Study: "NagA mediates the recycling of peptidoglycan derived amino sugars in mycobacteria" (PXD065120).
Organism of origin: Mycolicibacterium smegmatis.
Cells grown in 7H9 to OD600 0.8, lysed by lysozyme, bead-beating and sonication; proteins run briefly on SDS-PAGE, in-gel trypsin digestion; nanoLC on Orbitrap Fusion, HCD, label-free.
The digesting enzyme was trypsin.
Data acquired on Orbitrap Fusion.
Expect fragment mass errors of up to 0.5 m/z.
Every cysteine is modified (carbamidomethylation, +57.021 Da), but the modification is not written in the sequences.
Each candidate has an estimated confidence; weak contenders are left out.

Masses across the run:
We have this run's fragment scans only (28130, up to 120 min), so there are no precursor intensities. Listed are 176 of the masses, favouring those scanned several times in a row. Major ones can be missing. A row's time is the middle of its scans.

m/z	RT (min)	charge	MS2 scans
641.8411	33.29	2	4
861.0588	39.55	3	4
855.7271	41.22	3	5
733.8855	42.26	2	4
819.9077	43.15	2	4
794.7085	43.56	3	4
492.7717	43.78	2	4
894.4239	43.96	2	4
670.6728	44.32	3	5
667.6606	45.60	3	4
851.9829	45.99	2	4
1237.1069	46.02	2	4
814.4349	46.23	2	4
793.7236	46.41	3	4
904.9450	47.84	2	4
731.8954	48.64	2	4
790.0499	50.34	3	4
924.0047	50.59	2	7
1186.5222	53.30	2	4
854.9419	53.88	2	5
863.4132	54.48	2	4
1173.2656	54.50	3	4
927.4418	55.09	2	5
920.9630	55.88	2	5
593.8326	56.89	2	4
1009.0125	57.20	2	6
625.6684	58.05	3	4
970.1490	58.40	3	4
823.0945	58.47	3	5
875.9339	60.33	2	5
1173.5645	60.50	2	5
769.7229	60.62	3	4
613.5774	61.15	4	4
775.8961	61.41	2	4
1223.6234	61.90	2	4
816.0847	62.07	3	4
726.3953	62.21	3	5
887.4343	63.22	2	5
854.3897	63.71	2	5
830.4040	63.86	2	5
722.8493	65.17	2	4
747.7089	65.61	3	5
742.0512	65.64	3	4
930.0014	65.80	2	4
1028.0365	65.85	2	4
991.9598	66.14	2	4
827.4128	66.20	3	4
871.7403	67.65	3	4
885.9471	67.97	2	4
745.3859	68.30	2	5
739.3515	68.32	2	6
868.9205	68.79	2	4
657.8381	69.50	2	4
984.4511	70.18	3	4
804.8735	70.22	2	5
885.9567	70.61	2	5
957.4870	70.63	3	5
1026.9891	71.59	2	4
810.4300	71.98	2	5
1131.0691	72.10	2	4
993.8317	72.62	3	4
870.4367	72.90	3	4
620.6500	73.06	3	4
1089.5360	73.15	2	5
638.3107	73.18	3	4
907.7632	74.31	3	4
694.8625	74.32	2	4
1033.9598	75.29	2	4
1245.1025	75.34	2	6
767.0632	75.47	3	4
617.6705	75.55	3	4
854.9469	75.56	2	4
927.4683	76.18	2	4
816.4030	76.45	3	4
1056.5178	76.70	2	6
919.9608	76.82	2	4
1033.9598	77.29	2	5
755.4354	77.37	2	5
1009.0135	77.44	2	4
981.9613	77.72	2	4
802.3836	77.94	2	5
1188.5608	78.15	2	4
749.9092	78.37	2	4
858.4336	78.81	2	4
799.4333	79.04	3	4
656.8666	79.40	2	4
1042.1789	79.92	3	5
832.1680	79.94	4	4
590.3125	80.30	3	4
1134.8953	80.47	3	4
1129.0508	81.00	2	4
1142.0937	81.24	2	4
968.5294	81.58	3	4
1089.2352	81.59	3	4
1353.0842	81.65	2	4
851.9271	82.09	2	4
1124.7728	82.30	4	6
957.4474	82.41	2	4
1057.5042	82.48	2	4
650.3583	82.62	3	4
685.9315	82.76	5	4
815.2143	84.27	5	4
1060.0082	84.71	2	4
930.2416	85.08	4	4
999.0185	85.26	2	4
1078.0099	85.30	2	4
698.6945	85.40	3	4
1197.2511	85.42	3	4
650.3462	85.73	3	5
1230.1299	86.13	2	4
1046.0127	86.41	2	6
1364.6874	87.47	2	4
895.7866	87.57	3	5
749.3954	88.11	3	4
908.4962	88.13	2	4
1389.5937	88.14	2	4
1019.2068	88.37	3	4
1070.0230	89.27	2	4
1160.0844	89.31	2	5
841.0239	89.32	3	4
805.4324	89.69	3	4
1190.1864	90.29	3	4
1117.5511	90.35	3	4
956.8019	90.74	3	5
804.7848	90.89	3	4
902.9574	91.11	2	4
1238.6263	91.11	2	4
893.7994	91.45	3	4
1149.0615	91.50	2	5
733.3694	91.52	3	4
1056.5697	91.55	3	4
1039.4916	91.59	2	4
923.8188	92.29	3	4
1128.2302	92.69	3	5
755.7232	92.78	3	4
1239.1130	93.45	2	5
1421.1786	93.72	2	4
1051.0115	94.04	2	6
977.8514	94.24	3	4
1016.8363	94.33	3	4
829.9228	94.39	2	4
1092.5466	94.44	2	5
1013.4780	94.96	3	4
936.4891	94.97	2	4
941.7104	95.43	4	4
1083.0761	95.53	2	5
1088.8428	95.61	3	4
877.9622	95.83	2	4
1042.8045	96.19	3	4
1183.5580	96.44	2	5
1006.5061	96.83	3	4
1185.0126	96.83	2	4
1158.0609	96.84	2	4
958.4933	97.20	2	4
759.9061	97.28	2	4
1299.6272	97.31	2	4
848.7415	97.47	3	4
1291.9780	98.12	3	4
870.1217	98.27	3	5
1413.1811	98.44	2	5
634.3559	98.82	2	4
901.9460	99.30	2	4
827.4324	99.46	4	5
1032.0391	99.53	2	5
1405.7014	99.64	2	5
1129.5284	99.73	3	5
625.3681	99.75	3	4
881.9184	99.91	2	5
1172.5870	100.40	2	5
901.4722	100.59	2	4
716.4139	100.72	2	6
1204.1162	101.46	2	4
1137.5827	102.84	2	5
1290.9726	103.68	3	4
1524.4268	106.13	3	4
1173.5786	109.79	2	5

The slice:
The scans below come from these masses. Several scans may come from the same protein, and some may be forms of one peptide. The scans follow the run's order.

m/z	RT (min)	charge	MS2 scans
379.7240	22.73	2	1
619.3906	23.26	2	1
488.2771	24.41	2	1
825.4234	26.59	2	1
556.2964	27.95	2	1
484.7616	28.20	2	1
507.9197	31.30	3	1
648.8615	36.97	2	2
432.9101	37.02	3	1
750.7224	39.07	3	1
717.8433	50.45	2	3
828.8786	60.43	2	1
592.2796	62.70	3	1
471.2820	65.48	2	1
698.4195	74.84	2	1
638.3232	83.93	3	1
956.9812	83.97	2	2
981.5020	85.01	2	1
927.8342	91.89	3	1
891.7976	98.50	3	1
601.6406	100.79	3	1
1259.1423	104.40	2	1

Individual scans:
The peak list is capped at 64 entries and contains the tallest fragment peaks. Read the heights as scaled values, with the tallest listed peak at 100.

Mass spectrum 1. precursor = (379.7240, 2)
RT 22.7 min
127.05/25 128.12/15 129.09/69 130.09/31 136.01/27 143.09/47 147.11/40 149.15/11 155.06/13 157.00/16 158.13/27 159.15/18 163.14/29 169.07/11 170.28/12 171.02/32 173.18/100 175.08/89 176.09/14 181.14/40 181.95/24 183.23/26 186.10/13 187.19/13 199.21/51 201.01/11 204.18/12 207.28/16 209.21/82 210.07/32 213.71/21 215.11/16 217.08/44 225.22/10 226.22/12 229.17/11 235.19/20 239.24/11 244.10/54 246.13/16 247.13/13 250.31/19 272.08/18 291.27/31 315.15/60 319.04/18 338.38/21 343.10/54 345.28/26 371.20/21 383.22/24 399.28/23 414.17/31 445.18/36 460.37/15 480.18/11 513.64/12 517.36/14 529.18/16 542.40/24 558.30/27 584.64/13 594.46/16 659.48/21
Fragment matches:
129.09 y1-H2O+
143.09 a2+
147.11 y1+
171.02 b2+
229.17 y2-NH3+
246.13 y2+
345.28 y3+
414.17 b5+
460.37 y4+
517.36 y5+
659.48 y7+
Best hit: VAAGDVVK
Est. probability: 0.99
Could also be: -

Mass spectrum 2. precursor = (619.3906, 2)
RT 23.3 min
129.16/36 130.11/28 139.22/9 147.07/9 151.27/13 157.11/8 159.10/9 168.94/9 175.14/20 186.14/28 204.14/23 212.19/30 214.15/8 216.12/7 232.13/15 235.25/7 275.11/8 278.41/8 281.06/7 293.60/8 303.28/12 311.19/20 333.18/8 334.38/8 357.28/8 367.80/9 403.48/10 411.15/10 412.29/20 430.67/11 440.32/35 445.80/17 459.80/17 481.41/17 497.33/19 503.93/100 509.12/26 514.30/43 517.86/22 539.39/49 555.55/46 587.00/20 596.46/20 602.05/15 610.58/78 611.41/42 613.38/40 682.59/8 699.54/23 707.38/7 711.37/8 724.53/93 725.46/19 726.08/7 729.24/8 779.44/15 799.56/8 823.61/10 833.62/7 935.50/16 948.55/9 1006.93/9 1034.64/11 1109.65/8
Fragment matches:
129.16 a1+
147.07 y1+
186.14 y2-H2O+
204.14 y2+
303.28 y3+
412.29 a4+
440.32 b4+
497.33 y5-NH3+
514.30 y5+
517.86 b10++
539.39 b5+
596.46 b6+
610.58 precursor-H2O++
699.54 y7+
707.38 b7-NH3+
724.53 b7+
725.46 b7+ iso1
935.50 b9+
1034.64 b10+
Best hit: RVALVGKPNVGK
Est. probability: 0.99
Could also be: -

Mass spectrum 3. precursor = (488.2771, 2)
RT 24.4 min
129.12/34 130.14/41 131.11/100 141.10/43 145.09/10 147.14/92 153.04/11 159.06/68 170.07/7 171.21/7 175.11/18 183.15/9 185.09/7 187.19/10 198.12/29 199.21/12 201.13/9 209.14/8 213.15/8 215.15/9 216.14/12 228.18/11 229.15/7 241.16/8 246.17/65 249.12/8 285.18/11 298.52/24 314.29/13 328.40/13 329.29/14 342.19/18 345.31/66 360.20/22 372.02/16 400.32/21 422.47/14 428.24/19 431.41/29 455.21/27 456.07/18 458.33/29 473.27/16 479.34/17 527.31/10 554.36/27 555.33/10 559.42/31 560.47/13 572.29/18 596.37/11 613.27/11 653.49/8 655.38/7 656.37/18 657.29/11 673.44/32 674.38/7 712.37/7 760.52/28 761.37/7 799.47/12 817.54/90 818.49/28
Fragment matches:
129.12 y1-H2O+
130.14 y1-NH3+
131.11 a2+
141.10 b2-H2O+
147.14 y1+
159.06 b2+
198.12 b3-H2O+
216.14 b3+
228.18 y2-H2O+
246.17 y2+
285.18 b4-H2O+
345.31 y3+
458.33 y4+
479.34 precursor-H2O++
559.42 y5+
560.47 y5+ iso1
613.27 b7-H2O+
655.38 y6-H2O+
673.44 y6+
674.38 y6+ iso1
712.37 b8-H2O+
760.52 y7+
761.37 y7+ iso1
799.47 y8-H2O+
817.54 y8+
818.49 y8+ iso1
Best hit: GTGSNTIVVK
Est. probability: 0.99
Could also be: -

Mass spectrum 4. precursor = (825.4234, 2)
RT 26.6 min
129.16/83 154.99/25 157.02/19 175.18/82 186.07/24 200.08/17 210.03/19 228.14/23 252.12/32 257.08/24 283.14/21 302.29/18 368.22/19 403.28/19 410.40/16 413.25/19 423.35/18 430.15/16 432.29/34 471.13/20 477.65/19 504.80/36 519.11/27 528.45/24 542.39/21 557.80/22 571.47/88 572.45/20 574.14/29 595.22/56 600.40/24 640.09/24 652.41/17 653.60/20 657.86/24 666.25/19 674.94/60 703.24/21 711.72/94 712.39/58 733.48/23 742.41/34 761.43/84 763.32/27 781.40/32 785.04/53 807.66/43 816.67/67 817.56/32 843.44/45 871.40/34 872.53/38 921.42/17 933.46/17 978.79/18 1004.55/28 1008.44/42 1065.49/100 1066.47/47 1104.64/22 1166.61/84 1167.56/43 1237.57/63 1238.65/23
Fragment matches:
157.02 y1-H2O+
175.18 y1+
200.08 a2+
228.14 b2+
257.08 a3+ or y2-NH3+
413.25 b4+
432.29 y4+
504.80 y8++
528.45 b10++
595.22 y5+
711.72 y13++
742.41 y6+
761.43 y14++ or b8-H2O+
816.67 precursor-H2O++
871.40 y7+
1008.44 y8+
1065.49 y9+
1066.47 y9+ iso1
1166.61 y10+
1167.56 y10+ iso1
1237.57 y11+
1238.65 y11+ iso1
Best hit: KVGQATGHEFYASVR
Est. probability: 0.99
Could also be: -

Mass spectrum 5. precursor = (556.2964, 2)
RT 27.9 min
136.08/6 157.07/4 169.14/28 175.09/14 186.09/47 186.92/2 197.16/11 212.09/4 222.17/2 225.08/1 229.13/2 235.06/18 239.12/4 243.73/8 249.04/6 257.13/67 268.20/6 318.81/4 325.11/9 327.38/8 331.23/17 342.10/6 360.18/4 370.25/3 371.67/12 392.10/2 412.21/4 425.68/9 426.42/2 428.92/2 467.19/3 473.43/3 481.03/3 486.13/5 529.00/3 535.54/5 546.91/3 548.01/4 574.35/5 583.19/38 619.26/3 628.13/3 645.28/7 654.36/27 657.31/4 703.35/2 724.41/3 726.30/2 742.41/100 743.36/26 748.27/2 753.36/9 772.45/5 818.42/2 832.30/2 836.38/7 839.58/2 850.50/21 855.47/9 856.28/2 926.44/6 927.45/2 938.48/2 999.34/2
Fragment matches:
157.07 y1-H2O+
169.14 b2-NH3+
175.09 y1+
186.09 b2+
229.13 a3+
239.12 b3-H2O+
257.13 b3+
331.23 y3+
370.25 b4+
371.67 y7++
467.19 b5+
574.35 y5+
645.28 y6+
724.41 y7-H2O+
742.41 y7+
743.36 y7+ iso1
753.36 a8+
855.47 y8+
856.28 y8+ iso1
926.44 y9+
927.45 y9+ iso1
Best hit: ANALPAQDVGR
Est. probability: 0.99
Could also be: -

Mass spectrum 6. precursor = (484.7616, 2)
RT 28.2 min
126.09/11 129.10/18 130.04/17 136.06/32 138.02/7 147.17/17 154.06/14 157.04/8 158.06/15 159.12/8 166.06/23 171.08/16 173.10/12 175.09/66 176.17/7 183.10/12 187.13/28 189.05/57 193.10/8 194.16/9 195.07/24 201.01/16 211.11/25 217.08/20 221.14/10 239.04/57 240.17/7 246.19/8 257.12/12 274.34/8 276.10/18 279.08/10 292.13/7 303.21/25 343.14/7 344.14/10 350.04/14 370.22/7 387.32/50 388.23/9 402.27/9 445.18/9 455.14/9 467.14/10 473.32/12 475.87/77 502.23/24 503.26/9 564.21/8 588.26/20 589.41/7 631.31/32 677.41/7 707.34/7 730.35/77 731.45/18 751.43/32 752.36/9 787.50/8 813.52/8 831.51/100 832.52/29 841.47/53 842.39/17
Fragment matches:
157.04 y1-H2O+
158.06 y1-NH3+
175.09 y1+
211.11 a2+
221.14 b2-H2O+
239.04 b2+
257.12 y2-NH3+
370.22 y3-NH3+
387.32 y3+
388.23 y3+ iso1
467.14 b4+
475.87 precursor-H2O++
502.23 y4+
503.26 y4+ iso1
564.21 b5-H2O+
631.31 y5+
677.41 b6-H2O+
730.35 y6+
731.45 y6+ iso1
813.52 y7-H2O+
831.51 y7+
832.52 y7+ iso1
Best hit: HTVEDLVR
Est. probability: 0.99
Could also be: -

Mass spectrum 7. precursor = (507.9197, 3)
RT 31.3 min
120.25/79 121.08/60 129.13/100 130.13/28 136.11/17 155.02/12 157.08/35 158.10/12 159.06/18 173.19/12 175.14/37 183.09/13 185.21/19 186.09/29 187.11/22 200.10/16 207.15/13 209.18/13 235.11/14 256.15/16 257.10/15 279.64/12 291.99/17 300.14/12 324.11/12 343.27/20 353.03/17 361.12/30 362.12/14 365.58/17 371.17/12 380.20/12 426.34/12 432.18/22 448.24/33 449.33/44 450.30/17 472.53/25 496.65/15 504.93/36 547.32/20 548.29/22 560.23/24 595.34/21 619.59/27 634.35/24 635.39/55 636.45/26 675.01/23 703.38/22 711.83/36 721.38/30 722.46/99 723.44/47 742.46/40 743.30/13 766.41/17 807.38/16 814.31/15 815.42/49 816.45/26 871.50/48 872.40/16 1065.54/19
Against scan 4, this peptide measures about 128.09 Da lighter. Recurring here: that scan's y1+, y4+, y5+, y6+, y7+, y8++, y9+ and y13++.
Fragment matches:
120.25 Imm-F
129.13 a2+
136.11 Imm-Y
157.08 b2+
175.14 y1+
343.27 y3-H2O+
361.12 y3+
432.18 y4+
504.93 y8++
595.34 y5+
619.59 y11++
711.83 y13++
742.46 y6+
743.30 y6+ iso1
871.50 y7+
872.40 y7+ iso1
1065.54 y9+
Best hit: VGQATGHEFYASVR
Est. probability: 0.99
Could also be: -

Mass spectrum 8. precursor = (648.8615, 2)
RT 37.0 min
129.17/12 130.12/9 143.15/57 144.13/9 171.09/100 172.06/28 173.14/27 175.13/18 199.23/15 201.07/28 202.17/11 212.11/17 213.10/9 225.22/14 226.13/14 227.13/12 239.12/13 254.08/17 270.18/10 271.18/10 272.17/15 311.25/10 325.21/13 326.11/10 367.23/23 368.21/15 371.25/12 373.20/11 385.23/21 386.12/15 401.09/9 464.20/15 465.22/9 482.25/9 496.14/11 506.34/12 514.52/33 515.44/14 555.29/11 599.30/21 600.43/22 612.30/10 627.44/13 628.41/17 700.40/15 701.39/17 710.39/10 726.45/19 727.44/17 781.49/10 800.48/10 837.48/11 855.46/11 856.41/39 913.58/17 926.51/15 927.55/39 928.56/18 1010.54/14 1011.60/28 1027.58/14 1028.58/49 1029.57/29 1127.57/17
Fragment matches:
129.17 y1-H2O+
143.15 a2+
171.09 b2+
270.18 b3+
367.23 y3-H2O+
371.25 b4+
385.23 y3+
514.52 y9++ or y4+
599.30 y11++
627.44 y5+
726.45 y6+
837.48 y7-H2O+
855.46 y7+
926.51 y8+
1010.54 y9-NH3+
1027.58 y9+
Best hit: VAVTAEVLEHTK
Est. probability: 0.99
Could also be: -

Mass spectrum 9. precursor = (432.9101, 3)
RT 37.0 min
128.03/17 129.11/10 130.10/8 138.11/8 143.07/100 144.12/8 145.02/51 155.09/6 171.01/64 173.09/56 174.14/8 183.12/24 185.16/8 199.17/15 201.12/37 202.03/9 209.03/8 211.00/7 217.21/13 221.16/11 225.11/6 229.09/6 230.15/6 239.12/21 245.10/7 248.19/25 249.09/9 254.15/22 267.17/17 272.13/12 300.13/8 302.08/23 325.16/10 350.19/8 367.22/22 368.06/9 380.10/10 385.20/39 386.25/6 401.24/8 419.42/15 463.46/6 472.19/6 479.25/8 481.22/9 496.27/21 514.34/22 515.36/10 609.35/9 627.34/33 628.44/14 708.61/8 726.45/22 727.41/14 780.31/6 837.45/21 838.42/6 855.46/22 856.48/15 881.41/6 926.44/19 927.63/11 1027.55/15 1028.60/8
Same neutral mass as scan 8, at another charge and at about the same time. Shared peaks include scan 8's b2+, y3+, y5+, y6+, y7+, y8+ and y9+.
Fragment matches:
143.07 a2+
171.01 b2+
248.19 y2+
367.22 y3-H2O+
385.20 y3+
386.25 y3+ iso1
419.42 y7-H2O++
496.27 y4-H2O+
514.34 y4+ or y9++
609.35 y5-H2O+
627.34 y5+
628.44 y5+ iso1
726.45 y6+
837.45 y7-H2O+
855.46 y7+
856.48 y7+ iso1
926.44 y8+
927.63 y8+ iso1
1027.55 y9+
1028.60 y9+ iso1
Best hit: VAVTAEVLEHTK
Est. probability: 0.99
Could also be: -

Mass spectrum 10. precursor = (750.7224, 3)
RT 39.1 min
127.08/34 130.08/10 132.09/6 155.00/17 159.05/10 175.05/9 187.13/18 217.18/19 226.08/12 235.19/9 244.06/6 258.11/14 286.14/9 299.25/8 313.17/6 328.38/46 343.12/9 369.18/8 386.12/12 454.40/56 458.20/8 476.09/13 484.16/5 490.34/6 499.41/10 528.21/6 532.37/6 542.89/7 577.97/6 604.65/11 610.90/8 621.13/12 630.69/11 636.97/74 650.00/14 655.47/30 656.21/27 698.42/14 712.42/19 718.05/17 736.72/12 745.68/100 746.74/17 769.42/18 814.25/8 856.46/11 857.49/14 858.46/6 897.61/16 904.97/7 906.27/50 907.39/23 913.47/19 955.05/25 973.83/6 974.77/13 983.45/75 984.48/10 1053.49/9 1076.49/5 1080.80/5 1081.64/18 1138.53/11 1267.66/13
Fragment matches:
159.05 Imm-W
175.05 y1+
258.11 a2+
286.14 b2+
328.38 y6++
343.12 b3+
386.12 y4+
454.40 y8++
604.65 y17+++
610.90 y11++
636.97 y18+++
655.47 y6+
718.05 y20+++
745.68 y14++
814.25 y15++
857.49 y16++
906.27 y17++
983.45 y19++
1076.49 y20++
Best hit: VWGPPSHPATVVDHDLRPGGR
Est. probability: 0.99
Could also be: -

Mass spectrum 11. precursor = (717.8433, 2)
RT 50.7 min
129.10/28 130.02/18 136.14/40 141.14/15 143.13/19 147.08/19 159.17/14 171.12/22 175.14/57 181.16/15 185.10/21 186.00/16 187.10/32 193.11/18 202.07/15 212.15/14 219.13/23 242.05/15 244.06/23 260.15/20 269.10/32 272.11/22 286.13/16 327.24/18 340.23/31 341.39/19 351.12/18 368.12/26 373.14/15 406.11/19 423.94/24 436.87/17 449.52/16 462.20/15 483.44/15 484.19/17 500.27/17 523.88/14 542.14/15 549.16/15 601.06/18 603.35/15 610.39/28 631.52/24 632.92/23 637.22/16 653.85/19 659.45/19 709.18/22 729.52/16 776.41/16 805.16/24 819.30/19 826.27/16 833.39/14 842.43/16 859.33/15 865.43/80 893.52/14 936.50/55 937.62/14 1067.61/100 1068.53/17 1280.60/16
Fragment matches:
136.14 Imm-Y
175.14 y1+
269.10 b3+
286.13 y2-H2O+
340.23 a4+
351.12 b4-NH3+
368.12 b4+
865.43 y7+
936.50 y8+
937.62 y8+ iso1
1067.61 y9+
1068.53 y9+ iso1
1280.60 y11+
Best hit: GPNVMAGYLNNER
Est. probability: 0.99
Could also be: -

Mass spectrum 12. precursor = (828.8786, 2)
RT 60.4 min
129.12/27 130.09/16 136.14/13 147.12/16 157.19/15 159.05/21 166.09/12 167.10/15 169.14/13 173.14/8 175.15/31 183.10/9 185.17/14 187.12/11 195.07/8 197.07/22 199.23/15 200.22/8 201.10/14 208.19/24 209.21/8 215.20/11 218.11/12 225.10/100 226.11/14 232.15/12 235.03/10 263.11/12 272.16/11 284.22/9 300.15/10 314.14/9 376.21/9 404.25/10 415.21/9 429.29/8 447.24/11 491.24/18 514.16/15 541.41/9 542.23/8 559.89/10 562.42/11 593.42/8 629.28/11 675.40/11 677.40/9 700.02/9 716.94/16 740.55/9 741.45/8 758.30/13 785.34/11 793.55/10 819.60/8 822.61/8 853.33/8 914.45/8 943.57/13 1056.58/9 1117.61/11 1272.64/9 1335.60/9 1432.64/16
Fragment matches:
129.12 y1-H2O+
147.12 y1+
159.05 Imm-W
197.07 a2+
201.10 y2-NH3+
218.11 y2+
225.10 b2+
404.25 y3+
491.24 y4+
562.42 y5+
675.40 y6+
716.94 y13++
785.34 y14++
853.33 b8+
1335.60 y12+
1432.64 y13+
Best hit: SHPSDDVDELASWAK
Est. probability: 0.99
Could also be: -

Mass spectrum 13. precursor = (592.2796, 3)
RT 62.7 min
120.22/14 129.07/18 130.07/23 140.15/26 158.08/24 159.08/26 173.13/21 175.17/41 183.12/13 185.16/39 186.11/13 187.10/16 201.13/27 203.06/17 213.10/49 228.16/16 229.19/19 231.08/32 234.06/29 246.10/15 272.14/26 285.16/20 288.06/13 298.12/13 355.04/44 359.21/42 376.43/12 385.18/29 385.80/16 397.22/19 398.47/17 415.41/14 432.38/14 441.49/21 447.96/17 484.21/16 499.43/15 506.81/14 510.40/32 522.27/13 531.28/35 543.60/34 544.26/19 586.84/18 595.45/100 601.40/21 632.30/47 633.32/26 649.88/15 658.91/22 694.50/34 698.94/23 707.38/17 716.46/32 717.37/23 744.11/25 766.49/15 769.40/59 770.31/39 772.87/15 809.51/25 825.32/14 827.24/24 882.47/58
Fragment matches:
158.08 y1-NH3+
175.17 y1+
203.06 a2+
213.10 b2-H2O+
228.16 y2-H2O+
231.08 b2+
246.10 y2+
359.21 y3+
385.18 y7++
531.28 y5+
544.26 y10++
601.40 y11++
632.30 y6+
658.91 y12++
716.46 y13++
769.40 y7+
772.87 y14++
882.47 y8+
Best hit: ETIDDDGFLHTGDLAR
Est. probability: 0.99
Could also be: -

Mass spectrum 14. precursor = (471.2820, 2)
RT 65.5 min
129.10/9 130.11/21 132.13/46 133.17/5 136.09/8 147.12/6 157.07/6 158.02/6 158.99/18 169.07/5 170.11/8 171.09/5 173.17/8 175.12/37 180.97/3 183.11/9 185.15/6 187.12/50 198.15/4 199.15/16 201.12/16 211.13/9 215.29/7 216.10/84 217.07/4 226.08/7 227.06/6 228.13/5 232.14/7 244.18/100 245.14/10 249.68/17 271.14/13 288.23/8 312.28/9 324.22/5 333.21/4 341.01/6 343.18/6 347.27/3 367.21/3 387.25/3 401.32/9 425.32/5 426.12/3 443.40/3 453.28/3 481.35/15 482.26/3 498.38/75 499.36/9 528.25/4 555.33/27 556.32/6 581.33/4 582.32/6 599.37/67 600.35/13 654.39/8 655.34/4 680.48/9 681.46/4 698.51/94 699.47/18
Fragment matches:
158.99 Imm-W
175.12 y1+
216.10 a2+
226.08 b2-H2O+
244.18 b2+
249.68 y4++
288.23 y2+
343.18 b3+
401.32 y3+
481.35 y4-NH3+
482.26 y4-NH3+ iso1
498.38 y4+
499.36 y4+ iso1
581.33 y5-H2O+
599.37 y5+
600.35 y5+ iso1
654.39 b6+
655.34 b6+ iso1
680.48 y6-H2O+
698.51 y6+
699.47 y6+ iso1
Best hit: GWVTPILR
Est. probability: 0.99
Could also be: -

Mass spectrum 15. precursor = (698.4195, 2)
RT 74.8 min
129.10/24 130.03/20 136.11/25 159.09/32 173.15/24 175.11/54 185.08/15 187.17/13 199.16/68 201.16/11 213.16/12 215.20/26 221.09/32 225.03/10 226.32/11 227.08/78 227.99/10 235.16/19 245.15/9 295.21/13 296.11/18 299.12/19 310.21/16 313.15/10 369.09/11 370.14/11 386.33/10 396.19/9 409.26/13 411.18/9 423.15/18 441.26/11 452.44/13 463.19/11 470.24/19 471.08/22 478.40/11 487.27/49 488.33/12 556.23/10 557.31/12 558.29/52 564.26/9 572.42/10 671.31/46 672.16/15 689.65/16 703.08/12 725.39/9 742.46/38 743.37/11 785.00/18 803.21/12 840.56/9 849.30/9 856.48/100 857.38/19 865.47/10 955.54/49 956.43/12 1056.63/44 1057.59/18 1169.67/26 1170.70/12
Fragment matches:
175.11 y1+
199.16 a2+
227.08 b2+
245.15 y2-NH3+
441.26 b4+
470.24 y4-NH3+
478.40 y9++
487.27 y4+
488.33 y4+ iso1
558.29 y5+
671.31 y6+
672.16 y6+ iso1
689.65 precursor-H2O++
725.39 b7+ or y7-NH3+
742.46 y7+
743.37 y7+ iso1
856.48 y8+
857.38 y8+ iso1
955.54 y9+
956.43 y9+ iso1
1056.63 y10+
1057.59 y10+ iso1
1169.67 y11+
1170.70 y11+ iso1
Best hit: LLLTVNALAPQSR
Est. probability: 0.99
Could also be: -

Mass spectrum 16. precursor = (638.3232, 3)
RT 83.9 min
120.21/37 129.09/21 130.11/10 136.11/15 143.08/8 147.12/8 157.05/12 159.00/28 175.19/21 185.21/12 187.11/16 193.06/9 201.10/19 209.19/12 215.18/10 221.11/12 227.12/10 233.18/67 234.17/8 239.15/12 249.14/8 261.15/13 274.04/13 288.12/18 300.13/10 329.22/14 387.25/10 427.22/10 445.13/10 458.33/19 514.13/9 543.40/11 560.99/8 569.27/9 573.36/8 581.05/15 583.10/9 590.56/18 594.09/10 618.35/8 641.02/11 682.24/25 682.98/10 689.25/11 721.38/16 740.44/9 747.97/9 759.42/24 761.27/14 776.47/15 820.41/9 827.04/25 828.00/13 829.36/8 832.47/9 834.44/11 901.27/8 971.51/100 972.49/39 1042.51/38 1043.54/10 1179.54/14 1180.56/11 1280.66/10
Fragment matches:
120.21 Imm-F
159.00 Imm-W
175.19 y1+
233.18 a2+
261.15 b2+
288.12 y2+
387.25 y3+
458.33 y4+
573.36 y5+
590.56 y10++
641.02 y11++
747.97 y13++
759.42 y6+
776.47 y14++
827.04 y15++
971.51 y8+
972.49 y8+ iso1
1042.51 y9+
1043.54 y9+ iso1
1179.54 y10+
1180.56 y10+ iso1
1280.66 y11+
Best hit: LFTGDVTHAPDWDAVLR
Est. probability: 0.99
Could also be: -

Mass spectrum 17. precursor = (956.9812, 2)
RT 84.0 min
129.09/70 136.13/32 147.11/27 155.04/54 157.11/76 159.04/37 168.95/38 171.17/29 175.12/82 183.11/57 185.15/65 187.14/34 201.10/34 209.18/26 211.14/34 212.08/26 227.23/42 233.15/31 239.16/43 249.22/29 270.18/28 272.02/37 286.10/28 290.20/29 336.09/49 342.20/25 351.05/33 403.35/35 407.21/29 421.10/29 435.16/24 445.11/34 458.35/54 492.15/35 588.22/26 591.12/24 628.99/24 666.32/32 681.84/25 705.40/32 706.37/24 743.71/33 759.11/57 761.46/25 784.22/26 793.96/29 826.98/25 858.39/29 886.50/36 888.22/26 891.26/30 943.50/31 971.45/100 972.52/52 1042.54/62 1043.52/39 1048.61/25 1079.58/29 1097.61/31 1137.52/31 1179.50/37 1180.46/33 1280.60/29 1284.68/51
Same neutral mass as scan 16, in a different charge state and at about the same time. The peaks in common include scan 16's y1+, y4+, y8+, y9+, y10+, y11+ and y15++.
Fragment matches:
157.11 y1-H2O+
159.04 Imm-W
175.12 y1+
233.15 a2+
270.18 y2-H2O+
458.35 y4+
826.98 y15++
971.45 y8+
972.52 y8+ iso1
1042.54 y9+
1043.52 y9+ iso1
1179.50 y10+
1180.46 y10+ iso1
1280.60 y11+
Best hit: LFTGDVTHAPDWDAVLR
Est. probability: 0.99
Could also be: -

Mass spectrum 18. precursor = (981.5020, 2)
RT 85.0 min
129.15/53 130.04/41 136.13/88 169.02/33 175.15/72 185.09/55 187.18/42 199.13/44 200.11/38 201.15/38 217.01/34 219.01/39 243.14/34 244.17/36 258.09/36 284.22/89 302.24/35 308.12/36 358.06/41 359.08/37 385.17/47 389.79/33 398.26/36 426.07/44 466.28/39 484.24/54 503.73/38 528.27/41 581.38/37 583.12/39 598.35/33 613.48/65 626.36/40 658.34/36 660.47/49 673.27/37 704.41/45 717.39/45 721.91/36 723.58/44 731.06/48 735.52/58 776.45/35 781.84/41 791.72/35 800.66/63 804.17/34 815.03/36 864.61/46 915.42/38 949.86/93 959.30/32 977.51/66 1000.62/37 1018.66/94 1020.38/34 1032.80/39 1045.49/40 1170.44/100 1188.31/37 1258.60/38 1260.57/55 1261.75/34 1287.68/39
Fragment matches:
187.18 y2+
201.15 b2-H2O+
219.01 b2+
284.22 y3+
385.17 y4+
864.61 y9+
1018.66 y11+
1260.57 y13+
1261.75 y13+ iso1
Best hit: FAPDGTLLEGPATHGLTPAP
Est. probability: 0.90
Could also be: -

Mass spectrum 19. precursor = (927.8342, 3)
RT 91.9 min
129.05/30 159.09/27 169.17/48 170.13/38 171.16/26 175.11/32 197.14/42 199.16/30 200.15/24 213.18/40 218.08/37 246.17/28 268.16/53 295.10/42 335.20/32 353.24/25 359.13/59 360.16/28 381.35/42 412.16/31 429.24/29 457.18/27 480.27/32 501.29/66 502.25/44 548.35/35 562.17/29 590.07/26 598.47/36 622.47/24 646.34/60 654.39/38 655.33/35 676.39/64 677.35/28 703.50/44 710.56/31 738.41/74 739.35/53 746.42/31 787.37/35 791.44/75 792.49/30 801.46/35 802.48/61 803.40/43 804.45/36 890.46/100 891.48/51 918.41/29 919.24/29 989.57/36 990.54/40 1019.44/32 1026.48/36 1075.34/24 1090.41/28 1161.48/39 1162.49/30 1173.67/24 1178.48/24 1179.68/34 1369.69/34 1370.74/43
Fragment matches:
129.05 y1-H2O+
335.20 y3+
548.35 y5+
676.39 y7+
677.35 y7+ iso1
791.44 y8+
792.49 y8+ iso1
801.46 b7+
890.46 y9+
891.48 y9+ iso1
989.57 y10+
1026.48 b10+
1090.41 y23-H2O++ or y23-NH3++
1173.67 y12+
1369.69 y14+
Best hit: VEKLDSEPGASVSLPVALVVDGANVTSK
Est. probability: 0.90
Could also be: -

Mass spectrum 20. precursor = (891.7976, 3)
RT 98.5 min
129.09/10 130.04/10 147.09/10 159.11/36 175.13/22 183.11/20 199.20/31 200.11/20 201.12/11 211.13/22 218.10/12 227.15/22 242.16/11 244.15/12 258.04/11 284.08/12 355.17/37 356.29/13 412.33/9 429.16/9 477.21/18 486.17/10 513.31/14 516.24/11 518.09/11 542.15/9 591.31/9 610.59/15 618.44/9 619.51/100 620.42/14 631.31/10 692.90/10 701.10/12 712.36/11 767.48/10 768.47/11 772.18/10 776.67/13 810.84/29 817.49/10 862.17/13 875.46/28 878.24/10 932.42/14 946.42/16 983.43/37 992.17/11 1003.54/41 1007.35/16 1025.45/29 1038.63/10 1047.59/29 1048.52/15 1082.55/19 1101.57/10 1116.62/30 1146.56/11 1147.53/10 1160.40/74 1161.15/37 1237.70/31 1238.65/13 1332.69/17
Fragment matches:
159.11 Imm-W
175.13 y1+
199.20 a2+
227.15 b2+
355.17 b3+
412.33 y3-H2O+
518.09 y13+++
619.51 y10++
712.36 y12++
767.48 b14++ or y13-H2O++
776.67 y13++
983.43 y17++
1160.40 y20++
1237.70 y10+
1238.65 y10+ iso1
Best hit: LLQPEQWGGLQADPTVFYEAVRR
Est. probability: 0.90
Could also be: -

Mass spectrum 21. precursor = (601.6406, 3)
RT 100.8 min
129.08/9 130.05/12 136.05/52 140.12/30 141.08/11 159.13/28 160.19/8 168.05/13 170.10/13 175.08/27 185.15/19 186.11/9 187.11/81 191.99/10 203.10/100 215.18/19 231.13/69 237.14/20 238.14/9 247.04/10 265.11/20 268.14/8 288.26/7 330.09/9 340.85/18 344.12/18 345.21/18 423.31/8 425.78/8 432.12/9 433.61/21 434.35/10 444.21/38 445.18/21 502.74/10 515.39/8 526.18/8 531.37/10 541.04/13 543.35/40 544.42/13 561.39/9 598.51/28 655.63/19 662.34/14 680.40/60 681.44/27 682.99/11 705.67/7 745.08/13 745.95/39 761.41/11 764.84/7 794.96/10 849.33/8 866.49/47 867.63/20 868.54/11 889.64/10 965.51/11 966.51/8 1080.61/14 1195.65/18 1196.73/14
Fragment matches:
136.05 Imm-Y
159.13 Imm-W
175.08 y1+
203.10 a2+
231.13 b2+
288.26 y2+
340.85 y6++
345.21 y3+
433.61 y7++
444.21 y4+
526.18 y5-NH3+
541.04 y9++
543.35 y5+
544.42 y5+ iso1
598.51 y10++
680.40 y6+
681.44 y6+ iso1
705.67 y12++
866.49 y7+
867.63 y7+ iso1
965.51 y8+
966.51 y8+ iso1
1080.61 y9+
1195.65 y10+
1196.73 y10+ iso1
Best hit: TEYTIDDVWHVVGLR
Est. probability: 0.99
Could also be: -

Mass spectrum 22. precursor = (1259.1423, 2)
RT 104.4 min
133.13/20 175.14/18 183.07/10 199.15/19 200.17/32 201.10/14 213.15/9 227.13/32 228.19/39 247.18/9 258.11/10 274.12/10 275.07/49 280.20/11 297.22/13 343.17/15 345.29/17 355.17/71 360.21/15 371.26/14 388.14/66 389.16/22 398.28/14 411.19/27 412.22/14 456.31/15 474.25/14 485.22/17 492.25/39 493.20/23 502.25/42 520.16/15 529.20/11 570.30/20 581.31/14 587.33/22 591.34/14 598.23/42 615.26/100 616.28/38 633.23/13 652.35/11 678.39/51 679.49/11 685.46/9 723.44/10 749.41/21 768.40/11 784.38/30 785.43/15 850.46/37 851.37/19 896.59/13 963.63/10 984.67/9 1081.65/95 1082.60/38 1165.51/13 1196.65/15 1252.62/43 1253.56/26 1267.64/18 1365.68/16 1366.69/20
Compared with scan 20, the neutral mass is about 156.10 Da lighter. Shared peaks include that scan's b2+, b3+ and y1+. Moved by the same mass: scan 20's y10+ to 1081.65 (y9+ here).
Fragment matches:
175.14 y1+
199.15 a2+
227.13 b2+
274.12 y2+
345.29 y3+
355.17 b3+
456.31 y4-H2O+
474.25 y4+
581.31 b5+
784.38 y6+
785.43 y6+ iso1
984.67 y8+
1081.65 y9+
1082.60 y9+ iso1
1196.65 y10+
1267.64 y11+
Best hit: LLQPEQWGGLQADPTVFYEAVR
Est. probability: 0.99
Could also be: -

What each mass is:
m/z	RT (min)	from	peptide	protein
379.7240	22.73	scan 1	VAAGDVVK	rplU
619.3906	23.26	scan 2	RVALVGKPNVGK	engA
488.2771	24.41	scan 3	GTGSNTIVVK	Flavin-dependent monooxygenase, oxygenase subunit HsaA (I7FLY1)
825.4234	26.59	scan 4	KVGQATGHEFYASVR	engA
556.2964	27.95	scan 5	ANALPAQDVGR	purU
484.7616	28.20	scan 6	HTVEDLVR	purU
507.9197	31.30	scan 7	VGQATGHEFYASVR	engA
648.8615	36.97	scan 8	VAVTAEVLEHTK	rplU
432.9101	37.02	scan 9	VAVTAEVLEHTK	rplU
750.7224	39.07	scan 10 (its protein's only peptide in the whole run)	VWGPPSHPATVVDHDLRPGGR	Activator of Hsp90 ATPase homologue 1/2-like C-terminal domain-containing protein (A0R731) (rests on one peptide)
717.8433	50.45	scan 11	GPNVMAGYLNNER	4-coumarate CoA ligase (I7FB52)
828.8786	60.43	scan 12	SHPSDDVDELASWAK	FAD dependent oxidoreductase (I7FWQ6)
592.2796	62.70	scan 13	ETIDDDGFLHTGDLAR	4-coumarate CoA ligase (I7FB52)
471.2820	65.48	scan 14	GWVTPILR	FAD dependent oxidoreductase (I7FWQ6)
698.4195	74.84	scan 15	LLLTVNALAPQSR	4-coumarate CoA ligase (I7FB52)
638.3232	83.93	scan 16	LFTGDVTHAPDWDAVLR	NAD dependent epimerase/dehydratase family protein (A0QPG1)
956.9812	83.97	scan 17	LFTGDVTHAPDWDAVLR	NAD dependent epimerase/dehydratase family protein (A0QPG1)
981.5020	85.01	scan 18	FAPDGTLLEGPATHGLTPAP	FAD dependent oxidoreductase (I7FWQ6)
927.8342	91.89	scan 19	VEKLDSEPGASVSLPVALVVDGANVTSK	rplU
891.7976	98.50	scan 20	LLQPEQWGGLQADPTVFYEAVRR	Flavin-dependent monooxygenase, oxygenase subunit HsaA (I7FLY1)
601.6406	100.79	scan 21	TEYTIDDVWHVVGLR	Flavin-dependent monooxygenase, oxygenase subunit HsaA (I7FLY1)
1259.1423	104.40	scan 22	LLQPEQWGGLQADPTVFYEAVR	Flavin-dependent monooxygenase, oxygenase subunit HsaA (I7FLY1)

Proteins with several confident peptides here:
- Scans 1, 8, 9 and 19: 3 peptides of Large ribosomal subunit protein bL21 (rplU, A0R151). These scans cover residues 16-51 and 58-69 of its 103 residues.
- Scans 2, 4 and 7: 3 peptides of GTPase Der (engA, I7FF59). These scans cover residues 211-222 and 270-284 of its 471 residues.
- Scans 3, 20, 21 and 22: 4 peptides of Flavin-dependent monooxygenase, oxygenase subunit HsaA (MSMEI_5877, I7FLY1). These scans cover residues 52-74 and 176-200 of its 396 residues.
- Scans 5 and 6: 2 peptides of Formyltetrahydrofolate deformylase (purU, I7FIK2). These scans cover residues 55-65 and 304-311 of its 343 residues.
- Scans 11, 13 and 15: 3 peptides of 4-coumarate CoA ligase (MSMEI_2300, I7FB52). These scans cover residues 118-130, 380-392 and 396-411 of its 524 residues.
- Scans 12, 14 and 18: 3 peptides of FAD dependent oxidoreductase (MSMEI_0621, I7FWQ6). These scans cover residues 321-335, 435-442 and 503-522 of its 522 residues.